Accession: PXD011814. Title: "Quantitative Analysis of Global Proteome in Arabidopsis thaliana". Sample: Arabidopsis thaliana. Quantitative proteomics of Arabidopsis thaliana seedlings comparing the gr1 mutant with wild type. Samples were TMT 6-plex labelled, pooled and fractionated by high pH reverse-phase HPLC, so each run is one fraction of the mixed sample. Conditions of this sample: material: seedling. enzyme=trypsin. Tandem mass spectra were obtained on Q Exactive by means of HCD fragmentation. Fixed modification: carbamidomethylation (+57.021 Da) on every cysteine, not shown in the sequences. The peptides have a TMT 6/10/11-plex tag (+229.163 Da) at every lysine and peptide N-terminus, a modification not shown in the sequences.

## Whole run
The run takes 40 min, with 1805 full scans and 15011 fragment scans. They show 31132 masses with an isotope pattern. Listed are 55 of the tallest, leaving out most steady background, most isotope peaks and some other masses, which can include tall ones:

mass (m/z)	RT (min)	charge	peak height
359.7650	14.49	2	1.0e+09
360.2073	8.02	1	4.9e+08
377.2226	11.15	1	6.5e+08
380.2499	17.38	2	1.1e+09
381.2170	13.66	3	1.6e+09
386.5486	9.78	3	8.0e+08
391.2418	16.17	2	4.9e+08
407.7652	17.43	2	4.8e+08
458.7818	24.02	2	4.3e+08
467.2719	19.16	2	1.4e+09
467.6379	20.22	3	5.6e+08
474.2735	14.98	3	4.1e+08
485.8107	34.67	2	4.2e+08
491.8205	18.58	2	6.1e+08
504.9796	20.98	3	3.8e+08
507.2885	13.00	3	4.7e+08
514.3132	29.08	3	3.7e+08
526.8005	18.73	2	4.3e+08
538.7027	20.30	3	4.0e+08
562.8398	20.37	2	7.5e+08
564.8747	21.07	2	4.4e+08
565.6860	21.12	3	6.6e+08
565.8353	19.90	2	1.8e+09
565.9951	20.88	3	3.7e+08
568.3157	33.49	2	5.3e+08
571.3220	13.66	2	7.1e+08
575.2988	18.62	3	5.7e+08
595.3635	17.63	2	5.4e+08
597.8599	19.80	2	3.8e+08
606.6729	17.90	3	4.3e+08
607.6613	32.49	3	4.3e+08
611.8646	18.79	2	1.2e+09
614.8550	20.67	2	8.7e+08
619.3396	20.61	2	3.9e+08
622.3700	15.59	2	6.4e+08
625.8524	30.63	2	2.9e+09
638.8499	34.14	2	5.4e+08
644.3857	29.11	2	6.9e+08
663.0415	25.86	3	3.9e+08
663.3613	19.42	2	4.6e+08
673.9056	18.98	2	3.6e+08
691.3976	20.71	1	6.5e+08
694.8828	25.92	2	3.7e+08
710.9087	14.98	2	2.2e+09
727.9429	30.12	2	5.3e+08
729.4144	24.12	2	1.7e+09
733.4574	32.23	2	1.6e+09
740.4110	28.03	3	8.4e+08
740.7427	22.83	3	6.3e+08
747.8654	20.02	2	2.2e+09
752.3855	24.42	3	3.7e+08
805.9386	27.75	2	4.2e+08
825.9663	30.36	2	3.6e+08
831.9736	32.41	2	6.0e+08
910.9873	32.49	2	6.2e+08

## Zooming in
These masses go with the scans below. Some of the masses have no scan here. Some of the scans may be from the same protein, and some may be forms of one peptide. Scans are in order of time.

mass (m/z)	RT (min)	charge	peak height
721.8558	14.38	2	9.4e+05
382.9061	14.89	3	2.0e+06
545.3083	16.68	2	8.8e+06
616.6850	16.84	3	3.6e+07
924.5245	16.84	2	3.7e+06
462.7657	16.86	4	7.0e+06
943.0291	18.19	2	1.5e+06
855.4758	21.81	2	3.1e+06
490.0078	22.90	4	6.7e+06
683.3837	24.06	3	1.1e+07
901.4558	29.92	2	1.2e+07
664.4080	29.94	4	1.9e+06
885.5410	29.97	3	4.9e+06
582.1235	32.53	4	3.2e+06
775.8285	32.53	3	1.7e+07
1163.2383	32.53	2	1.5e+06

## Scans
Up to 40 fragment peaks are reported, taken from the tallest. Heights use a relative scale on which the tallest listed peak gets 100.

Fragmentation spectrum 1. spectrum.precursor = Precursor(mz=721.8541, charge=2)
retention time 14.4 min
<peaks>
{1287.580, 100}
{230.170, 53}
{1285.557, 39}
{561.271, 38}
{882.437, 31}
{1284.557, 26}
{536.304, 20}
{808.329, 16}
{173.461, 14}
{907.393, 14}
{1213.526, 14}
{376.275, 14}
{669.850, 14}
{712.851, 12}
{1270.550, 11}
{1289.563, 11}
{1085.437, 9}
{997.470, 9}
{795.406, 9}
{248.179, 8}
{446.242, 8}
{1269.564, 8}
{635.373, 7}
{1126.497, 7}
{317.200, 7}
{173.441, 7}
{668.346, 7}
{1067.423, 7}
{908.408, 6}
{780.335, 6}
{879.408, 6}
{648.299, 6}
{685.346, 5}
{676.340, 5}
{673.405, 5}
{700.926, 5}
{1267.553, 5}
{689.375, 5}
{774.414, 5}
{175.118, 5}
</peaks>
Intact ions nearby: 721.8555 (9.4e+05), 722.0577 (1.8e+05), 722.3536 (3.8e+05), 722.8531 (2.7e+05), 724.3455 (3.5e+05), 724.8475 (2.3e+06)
Peaks accounted for:
| m/z | ion |
|---|---|
| 376.275 | y1 |
| 536.304 | y2 |
| 635.373 | y3 |
| 795.406 | y4 |
| 882.437 | y5 |
| 997.470 | y6 |
| 1126.497 | y7 |
| 317.200 | b1 |
| 446.242 | b2 |
| 561.271 | b3 |
| 648.299 | b4 |
| 808.329 | b5 |
| 907.393 | b6 |
| 1067.423 | b7 |
| 780.335 | a5 |
| 879.408 | a6 |
| 712.851 | p-H2O++ |
| 230.170 | cleaved tag |
Top hit: SEDSCVCK
How sure: very strong, 99%
From: AT4G23670 protein (At4g23670, Q9SUR0)

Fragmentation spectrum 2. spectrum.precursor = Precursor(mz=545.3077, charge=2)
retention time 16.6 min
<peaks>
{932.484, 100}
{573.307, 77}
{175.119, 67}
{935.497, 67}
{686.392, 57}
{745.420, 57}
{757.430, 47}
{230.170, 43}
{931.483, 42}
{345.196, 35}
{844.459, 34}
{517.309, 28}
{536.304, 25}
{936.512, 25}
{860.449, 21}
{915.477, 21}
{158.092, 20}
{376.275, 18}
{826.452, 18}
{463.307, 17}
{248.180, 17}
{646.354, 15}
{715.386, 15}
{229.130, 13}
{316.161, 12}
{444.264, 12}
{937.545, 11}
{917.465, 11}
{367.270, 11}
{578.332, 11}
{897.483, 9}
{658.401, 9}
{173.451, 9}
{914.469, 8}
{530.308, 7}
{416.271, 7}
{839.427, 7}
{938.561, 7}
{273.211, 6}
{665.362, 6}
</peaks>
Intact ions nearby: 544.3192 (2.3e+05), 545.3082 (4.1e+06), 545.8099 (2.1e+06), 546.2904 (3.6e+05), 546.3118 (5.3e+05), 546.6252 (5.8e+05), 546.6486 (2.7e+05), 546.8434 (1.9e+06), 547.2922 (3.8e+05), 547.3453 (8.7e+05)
Peaks accounted for:
| m/z | ion |
|---|---|
| 175.119 | y1 |
| 517.309 | y5 |
| 646.354 | y6 |
| 745.420 | y7 |
| 345.196 | b1 |
| 444.264 | b2 |
| 573.307 | b3 |
| 686.392 | b4 |
| 757.430 | b5 |
| 844.459 | b6 |
| 158.092 | y1-NH3 |
| 229.130 | y2-NH3 |
| 316.161 | y3-NH3 |
| 826.452 | b6-H2O |
| 897.483 | b7-H2O |
| 416.271 | a2 |
| 658.401 | a4 |
| 536.304 | p-H2O++ |
| 230.170 | cleaved tag |
Top hit: DVEIASAR
How sure: very strong, 99%
From: hypothetical protein (AT9943_LOCUS20588, A0A7G2FDU6)

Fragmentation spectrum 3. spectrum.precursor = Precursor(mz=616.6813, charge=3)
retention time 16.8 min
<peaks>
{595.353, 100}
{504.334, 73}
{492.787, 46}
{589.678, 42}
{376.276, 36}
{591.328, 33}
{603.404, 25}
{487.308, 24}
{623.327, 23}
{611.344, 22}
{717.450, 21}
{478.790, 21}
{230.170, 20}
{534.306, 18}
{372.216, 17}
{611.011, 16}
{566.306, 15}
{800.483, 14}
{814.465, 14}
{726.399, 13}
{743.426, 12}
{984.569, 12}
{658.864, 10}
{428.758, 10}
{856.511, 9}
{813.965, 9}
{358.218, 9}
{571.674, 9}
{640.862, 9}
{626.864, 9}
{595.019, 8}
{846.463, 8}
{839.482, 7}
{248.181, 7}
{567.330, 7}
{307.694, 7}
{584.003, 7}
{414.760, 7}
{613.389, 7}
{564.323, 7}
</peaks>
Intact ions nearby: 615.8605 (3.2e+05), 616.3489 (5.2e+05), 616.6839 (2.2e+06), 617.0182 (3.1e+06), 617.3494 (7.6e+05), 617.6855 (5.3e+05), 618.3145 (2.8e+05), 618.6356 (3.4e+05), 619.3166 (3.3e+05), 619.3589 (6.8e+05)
Peaks accounted for:
| m/z | ion |
|---|---|
| 376.276 | y1 |
| 504.334 | y2 |
| 603.404 | y3 |
| 717.450 | y4 |
| 307.694 | b3++ |
| 743.426 | b4 |
| 372.216 | b4++ |
| 856.511 | b5 |
| 428.758 | b5++ |
| 984.569 | b6 |
| 492.787 | b6++ |
| 566.306 | b7++ |
| 623.327 | b8++ |
| 487.308 | y2-NH3 |
| 800.483 | y5-CH4SO |
| 726.399 | b4-NH3 |
| 839.482 | b5-NH3 |
| 595.353 | p-CH4SO+++ |
| 611.011 | p-NH3+++ |
| 230.170 | cleaved tag |
| 611.344 | p-NH3+++ isotope |
Top hit: RVEELQM[Oxidation]NVQK
How sure: strong, 90%
From: Small ribosomal subunit protein uS3c (rps3, P56798)

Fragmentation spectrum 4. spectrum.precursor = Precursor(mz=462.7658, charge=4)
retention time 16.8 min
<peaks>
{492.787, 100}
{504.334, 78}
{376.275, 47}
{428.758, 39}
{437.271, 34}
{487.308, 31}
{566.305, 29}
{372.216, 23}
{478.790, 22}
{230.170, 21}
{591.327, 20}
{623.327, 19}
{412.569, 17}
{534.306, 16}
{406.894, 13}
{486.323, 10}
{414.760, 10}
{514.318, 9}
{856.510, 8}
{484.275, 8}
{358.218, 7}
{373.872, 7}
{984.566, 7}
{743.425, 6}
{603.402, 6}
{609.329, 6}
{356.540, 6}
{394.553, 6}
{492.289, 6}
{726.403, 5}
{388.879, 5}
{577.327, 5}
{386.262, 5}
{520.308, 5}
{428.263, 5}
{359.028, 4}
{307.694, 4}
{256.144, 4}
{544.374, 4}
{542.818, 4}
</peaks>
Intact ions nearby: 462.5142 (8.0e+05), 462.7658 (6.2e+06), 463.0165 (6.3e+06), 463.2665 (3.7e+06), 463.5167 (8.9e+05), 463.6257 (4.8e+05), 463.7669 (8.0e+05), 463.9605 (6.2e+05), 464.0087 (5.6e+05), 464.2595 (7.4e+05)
The same neutral mass as scan 3, in a different charge state and at about the same time. The peaks in common include scan 3's b5++, b6, b6++, b7++, b8++, y1, y2 and y3.
Peaks accounted for:
| m/z | ion |
|---|---|
| 376.275 | y1 |
| 504.334 | y2 |
| 603.402 | y3 |
| 307.694 | b3++ |
| 743.425 | b4 |
| 372.216 | b4++ |
| 856.510 | b5 |
| 428.758 | b5++ |
| 984.566 | b6 |
| 492.787 | b6++ |
| 566.305 | b7++ |
| 623.327 | b8++ |
| 486.323 | y2-H2O |
| 487.308 | y2-NH3 |
| 609.329 | y8-NH3++ |
| 726.403 | b4-NH3 |
| 484.275 | b6-NH3++ |
| 230.170 | cleaved tag |
Top hit: RVEELQM[Oxidation]NVQK
How sure: very strong, 99%
From: Small ribosomal subunit protein uS3c (rps3, P56798)

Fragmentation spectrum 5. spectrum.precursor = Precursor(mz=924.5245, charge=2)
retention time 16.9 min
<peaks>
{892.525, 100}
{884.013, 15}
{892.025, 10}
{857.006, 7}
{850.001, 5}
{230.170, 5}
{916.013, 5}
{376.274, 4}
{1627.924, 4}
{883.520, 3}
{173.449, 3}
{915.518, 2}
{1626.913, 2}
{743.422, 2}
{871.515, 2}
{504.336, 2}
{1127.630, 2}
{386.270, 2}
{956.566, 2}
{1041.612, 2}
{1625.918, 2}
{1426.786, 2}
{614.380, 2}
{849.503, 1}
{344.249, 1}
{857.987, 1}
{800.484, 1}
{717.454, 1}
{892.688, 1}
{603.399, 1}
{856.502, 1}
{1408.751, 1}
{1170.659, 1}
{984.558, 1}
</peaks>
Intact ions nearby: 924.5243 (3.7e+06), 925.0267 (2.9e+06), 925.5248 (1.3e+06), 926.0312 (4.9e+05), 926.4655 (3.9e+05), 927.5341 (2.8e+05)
Same neutral mass as scan 4, at another charge and at about the same time. Shared peaks include scan 4's b4, b5, b6, y1, y2 and y3.
Peaks accounted for:
| m/z | ion |
|---|---|
| 376.274 | y1 |
| 504.336 | y2 |
| 603.399 | y3 |
| 386.270 | b1 |
| 614.380 | b3 |
| 743.422 | b4 |
| 856.502 | b5 |
| 984.558 | b6 |
| 800.484 | y5-CH4SO |
| 1170.659 | y8-CH4SO |
| 956.566 | a6 |
| 892.525 | p-CH4SO++ |
| 915.518 | p-H2O++ |
| 916.013 | p-NH3++ |
| 230.170 | cleaved tag |
Top hit: RVEELQM[Oxidation]NVQK
How sure: strong, 90%
From: Small ribosomal subunit protein uS3c (rps3, P56798)

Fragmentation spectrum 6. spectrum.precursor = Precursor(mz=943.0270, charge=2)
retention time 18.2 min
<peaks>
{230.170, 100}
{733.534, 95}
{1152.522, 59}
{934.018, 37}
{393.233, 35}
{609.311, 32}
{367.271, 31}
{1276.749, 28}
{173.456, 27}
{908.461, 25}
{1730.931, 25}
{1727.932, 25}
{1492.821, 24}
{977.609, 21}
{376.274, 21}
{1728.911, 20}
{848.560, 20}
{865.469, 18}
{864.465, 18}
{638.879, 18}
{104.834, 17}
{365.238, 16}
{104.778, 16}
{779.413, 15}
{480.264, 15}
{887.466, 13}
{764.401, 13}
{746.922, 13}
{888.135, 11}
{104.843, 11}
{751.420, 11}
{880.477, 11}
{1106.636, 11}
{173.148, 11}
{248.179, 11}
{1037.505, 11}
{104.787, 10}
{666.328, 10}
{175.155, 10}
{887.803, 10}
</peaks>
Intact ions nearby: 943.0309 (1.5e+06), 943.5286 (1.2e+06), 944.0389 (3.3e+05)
Peaks accounted for:
| m/z | ion |
|---|---|
| 376.274 | y1 |
| 733.534 | y2 |
| 848.560 | y3 |
| 977.609 | y4 |
| 1106.636 | y5 |
| 1276.749 | y7 |
| 638.879 | y7++ |
| 1492.821 | y9 |
| 746.922 | y9++ |
| 393.233 | b1 |
| 480.264 | b2 |
| 609.311 | b3 |
| 666.328 | b4 |
| 779.413 | b5 |
| 908.461 | b6 |
| 1037.505 | b7 |
| 1152.522 | b8 |
| 365.238 | a1 |
| 751.420 | a5 |
| 934.018 | p-H2O++ |
| 230.170 | cleaved tag |
Top hit: YSEGLEEDKK
How sure: very strong, 99%
From: Small ribosomal subunit protein uS3c (rps3, P56798)

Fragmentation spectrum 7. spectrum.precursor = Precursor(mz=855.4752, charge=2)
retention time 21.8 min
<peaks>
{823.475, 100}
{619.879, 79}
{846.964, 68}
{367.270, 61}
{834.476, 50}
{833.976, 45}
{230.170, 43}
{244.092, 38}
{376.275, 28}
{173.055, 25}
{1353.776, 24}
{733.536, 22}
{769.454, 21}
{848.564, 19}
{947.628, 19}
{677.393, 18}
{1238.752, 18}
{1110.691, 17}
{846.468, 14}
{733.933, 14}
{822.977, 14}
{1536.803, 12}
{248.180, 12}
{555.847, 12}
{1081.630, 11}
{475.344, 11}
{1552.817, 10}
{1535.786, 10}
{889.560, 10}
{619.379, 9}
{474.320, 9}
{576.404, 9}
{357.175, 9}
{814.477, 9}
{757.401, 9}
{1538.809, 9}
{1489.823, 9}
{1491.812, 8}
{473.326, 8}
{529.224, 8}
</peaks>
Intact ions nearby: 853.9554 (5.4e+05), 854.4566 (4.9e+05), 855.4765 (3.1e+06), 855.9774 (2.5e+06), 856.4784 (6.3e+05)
Peaks accounted for:
| m/z | ion |
|---|---|
| 376.275 | y1 |
| 475.344 | y2 |
| 889.560 | y6 |
| 823.475 | p-CH4SO++ |
| 846.468 | p-H2O++ |
| 846.964 | p-NH3++ |
| 230.170 | cleaved tag |
Top hit: TM[Oxidation]VEDAETIVK
How sure: strong, 90%
From: hypothetical protein (AT9943_LOCUS20588, A0A7G2FDU6)

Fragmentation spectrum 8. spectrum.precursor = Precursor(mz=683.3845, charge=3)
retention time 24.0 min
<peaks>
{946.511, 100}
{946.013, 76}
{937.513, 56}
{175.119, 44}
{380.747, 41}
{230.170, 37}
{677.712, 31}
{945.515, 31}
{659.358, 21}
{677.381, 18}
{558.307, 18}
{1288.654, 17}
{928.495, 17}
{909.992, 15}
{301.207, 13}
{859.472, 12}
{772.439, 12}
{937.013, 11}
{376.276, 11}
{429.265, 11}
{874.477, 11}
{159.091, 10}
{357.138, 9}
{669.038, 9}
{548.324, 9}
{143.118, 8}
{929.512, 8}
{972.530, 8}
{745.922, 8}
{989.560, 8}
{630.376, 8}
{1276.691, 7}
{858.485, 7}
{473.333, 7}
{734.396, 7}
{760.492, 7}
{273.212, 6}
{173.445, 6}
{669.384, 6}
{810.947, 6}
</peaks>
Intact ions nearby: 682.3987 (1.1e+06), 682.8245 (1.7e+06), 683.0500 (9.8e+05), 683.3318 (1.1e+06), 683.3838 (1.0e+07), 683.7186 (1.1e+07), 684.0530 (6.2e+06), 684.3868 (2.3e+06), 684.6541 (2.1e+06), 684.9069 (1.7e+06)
Peaks accounted for:
| m/z | ion |
|---|---|
| 175.119 | y1 |
| 760.492 | y4 |
| 380.747 | y4++ |
| 989.560 | y6 |
| 1276.691 | y9 |
| 745.922 | y11++ |
| 874.477 | y13++ |
| 301.207 | b1 |
| 429.265 | b2 |
| 558.307 | b3 |
| 659.358 | b4 |
| 772.439 | b5 |
| 859.472 | b6 |
| 946.511 | b7 |
| 1288.654 | b10 |
| 937.513 | b13++ |
| 630.376 | y3-NH3 |
| 858.485 | y5-NH3 |
| 972.530 | y6-NH3 |
| 928.495 | b7-H2O |
| 273.212 | a1 |
| 677.381 | p-H2O+++ |
| 677.712 | p-NH3+++ |
| 230.170 | cleaved tag |
Top hit: AQETLSSLNDLKDR
How sure: very strong, 99%
From: hypothetical protein (AT9943_LOCUS20588, A0A7G2FDU6)

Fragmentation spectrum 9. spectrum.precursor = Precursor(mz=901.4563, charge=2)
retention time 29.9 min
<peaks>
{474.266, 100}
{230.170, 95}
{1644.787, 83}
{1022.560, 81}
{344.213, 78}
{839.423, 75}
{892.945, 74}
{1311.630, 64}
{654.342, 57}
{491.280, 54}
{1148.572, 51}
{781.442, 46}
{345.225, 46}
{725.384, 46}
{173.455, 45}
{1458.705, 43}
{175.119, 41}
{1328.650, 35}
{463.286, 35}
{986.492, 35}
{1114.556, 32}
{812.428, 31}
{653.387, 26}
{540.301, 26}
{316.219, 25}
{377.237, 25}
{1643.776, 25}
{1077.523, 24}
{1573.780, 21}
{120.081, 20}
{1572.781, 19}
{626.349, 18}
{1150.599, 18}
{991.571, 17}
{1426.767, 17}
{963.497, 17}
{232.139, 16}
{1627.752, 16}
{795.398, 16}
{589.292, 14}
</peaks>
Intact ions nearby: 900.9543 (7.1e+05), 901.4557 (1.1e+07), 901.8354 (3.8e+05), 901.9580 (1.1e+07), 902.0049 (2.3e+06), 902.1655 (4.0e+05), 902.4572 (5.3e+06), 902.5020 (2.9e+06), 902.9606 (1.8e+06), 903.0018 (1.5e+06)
Peaks accounted for:
| m/z | ion |
|---|---|
| 175.119 | y1 |
| 232.139 | y2 |
| 345.225 | y3 |
| 474.266 | y4 |
| 589.292 | y5 |
| 963.497 | y8 |
| 1077.523 | y9 |
| 1148.572 | y10 |
| 1311.630 | y11 |
| 1458.705 | y12 |
| 344.213 | b1 |
| 491.280 | b2 |
| 654.342 | b3 |
| 725.384 | b4 |
| 839.423 | b5 |
| 986.492 | b6 |
| 1114.556 | b7 |
| 1328.650 | b9 |
| 316.219 | a1 |
| 463.286 | a2 |
| 626.349 | a3 |
| 892.945 | p-NH3++ |
| 120.081 | imm. F |
| 230.170 | cleaved tag |
Top hit: NFYANFQVDEIGR
How sure: very strong, 99%
From: ATP synthase subunit alpha, mitochondrial (ATPA, P92549)
Probable second peptide in the scan: FYLQPLPPTEAAAR [z=2] - b2 540.301, b3 653.387, b4 781.442, y8 812.428, y10 1022.560, y13 1426.767

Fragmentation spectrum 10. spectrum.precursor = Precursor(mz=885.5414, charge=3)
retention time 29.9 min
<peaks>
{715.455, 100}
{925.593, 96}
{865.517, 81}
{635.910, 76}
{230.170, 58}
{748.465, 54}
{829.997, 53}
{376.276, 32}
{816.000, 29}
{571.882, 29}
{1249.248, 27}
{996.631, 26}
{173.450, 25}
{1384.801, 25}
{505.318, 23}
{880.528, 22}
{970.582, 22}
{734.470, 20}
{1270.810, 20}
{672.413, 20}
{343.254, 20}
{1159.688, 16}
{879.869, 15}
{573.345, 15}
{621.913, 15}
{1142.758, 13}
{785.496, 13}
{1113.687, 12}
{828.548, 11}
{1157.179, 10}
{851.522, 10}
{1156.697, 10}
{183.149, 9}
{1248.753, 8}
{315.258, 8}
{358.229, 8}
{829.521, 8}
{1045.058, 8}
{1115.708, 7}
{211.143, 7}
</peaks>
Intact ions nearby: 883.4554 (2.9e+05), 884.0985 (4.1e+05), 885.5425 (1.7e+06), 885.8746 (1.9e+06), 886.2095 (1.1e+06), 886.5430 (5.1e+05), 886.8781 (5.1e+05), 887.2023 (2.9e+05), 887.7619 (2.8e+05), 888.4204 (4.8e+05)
Peaks accounted for:
| m/z | ion |
|---|---|
| 376.276 | y1 |
| 505.318 | y2 |
| 715.455 | y4 |
| 358.229 | y4++ |
| 925.593 | y6 |
| 996.631 | y7 |
| 1159.688 | y8 |
| 1384.801 | y10 |
| 343.254 | b1 |
| 573.345 | b3 |
| 672.413 | b4 |
| 785.496 | b5 |
| 1142.758 | b6 |
| 571.882 | b6++ |
| 1270.810 | b7 |
| 635.910 | b7++ |
| 748.465 | b9++ |
| 829.997 | b10++ |
| 865.517 | b11++ |
| 970.582 | b13++ |
| 315.258 | a1 |
| 879.869 | p-NH3+++ |
| 183.149 | int PL-CO |
| 211.143 | int PL |
| 230.170 | cleaved tag |
Top hit: LTEVLKQPQYAPLPIEK
How sure: very strong, 99%
From: ATP synthase subunit alpha, mitochondrial (ATPA, P92549)

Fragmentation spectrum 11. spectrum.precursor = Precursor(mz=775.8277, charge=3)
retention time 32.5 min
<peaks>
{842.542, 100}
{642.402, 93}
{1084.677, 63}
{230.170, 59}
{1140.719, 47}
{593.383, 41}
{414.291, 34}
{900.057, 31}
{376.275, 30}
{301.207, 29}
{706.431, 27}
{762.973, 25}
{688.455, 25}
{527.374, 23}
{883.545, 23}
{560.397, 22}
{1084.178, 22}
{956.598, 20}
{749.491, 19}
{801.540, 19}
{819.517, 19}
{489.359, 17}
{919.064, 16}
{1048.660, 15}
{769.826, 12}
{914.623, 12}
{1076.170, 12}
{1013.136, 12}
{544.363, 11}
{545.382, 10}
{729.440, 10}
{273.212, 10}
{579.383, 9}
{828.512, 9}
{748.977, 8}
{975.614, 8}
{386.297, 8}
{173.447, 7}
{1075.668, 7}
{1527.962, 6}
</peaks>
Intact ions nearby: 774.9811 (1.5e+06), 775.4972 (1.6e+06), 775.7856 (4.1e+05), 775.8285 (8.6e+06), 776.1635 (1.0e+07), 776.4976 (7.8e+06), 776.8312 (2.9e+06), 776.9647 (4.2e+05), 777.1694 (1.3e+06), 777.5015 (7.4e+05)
Peaks accounted for:
| m/z | ion |
|---|---|
| 376.275 | y1 |
| 489.359 | y2 |
| 560.397 | y3 |
| 688.455 | y4 |
| 801.540 | y5 |
| 914.623 | y6 |
| 1140.719 | y8 |
| 749.491 | y9++ |
| 842.542 | y11++ |
| 900.057 | y12++ |
| 956.598 | y13++ |
| 1013.136 | y14++ |
| 301.207 | b1 |
| 414.291 | b2 |
| 527.374 | b3 |
| 642.402 | b4 |
| 729.440 | b5 |
| 593.383 | b7++ |
| 706.431 | b9++ |
| 762.973 | b10++ |
| 819.517 | b11++ |
| 883.545 | b12++ |
| 919.064 | b13++ |
| 975.614 | b14++ |
| 273.212 | a1 |
| 386.297 | a2 |
| 769.826 | p-H2O+++ |
| 544.363 | int SVK |
| 230.170 | cleaved tag |
Top hit: AILN[Deamidated]SVKPELLQALK
How sure: very strong, 99%
From: ATP synthase subunit alpha, mitochondrial (ATPA, P92549)

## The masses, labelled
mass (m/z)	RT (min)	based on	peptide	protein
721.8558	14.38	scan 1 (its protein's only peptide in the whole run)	SEDSCVCK	AT4G23670 protein (Q9SUR0) (rests on one peptide)
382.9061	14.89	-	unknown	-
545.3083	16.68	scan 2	DVEIASAR	hypothetical protein (A0A7G2FDU6)
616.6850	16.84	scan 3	RVEELQM[Oxidation]NVQK	rps3
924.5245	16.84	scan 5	RVEELQM[Oxidation]NVQK	rps3
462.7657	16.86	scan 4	RVEELQM[Oxidation]NVQK	rps3
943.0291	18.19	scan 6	YSEGLEEDKK	rps3
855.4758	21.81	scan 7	TM[Oxidation]VEDAETIVK	hypothetical protein (A0A7G2FDU6)
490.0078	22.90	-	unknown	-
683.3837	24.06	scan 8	AQETLSSLNDLKDR	hypothetical protein (A0A7G2FDU6)
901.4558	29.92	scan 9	NFYANFQVDEIGR	ATPA
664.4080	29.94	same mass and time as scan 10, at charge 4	LTEVLKQPQYAPLPIEK	ATPA
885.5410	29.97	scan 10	LTEVLKQPQYAPLPIEK	ATPA
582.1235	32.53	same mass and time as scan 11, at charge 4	AILN[Deamidated]SVKPELLQALK	ATPA
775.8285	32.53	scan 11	AILN[Deamidated]SVKPELLQALK	ATPA
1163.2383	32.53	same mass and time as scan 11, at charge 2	AILN[Deamidated]SVKPELLQALK	ATPA

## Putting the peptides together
- Scans 2, 7 and 8: 3 peptides of hypothetical protein (AT9943_LOCUS20588, A0A7G2FDU6). These scans cover residues 87-94, 130-143 and 152-162 of its 843 residues.
- Scans 3, 4, 5 and 6: 2 peptides of Small ribosomal subunit protein uS3c (rps3, P56798). These scans cover residues 29-38 and 91-101 of its 218 residues.
- Scans 9, 10 and 11: 3 peptides of ATP synthase subunit alpha, mitochondrial (ATPA, P92549). These scans cover residues 20-32, 427-443 and 470-484 of its 507 residues.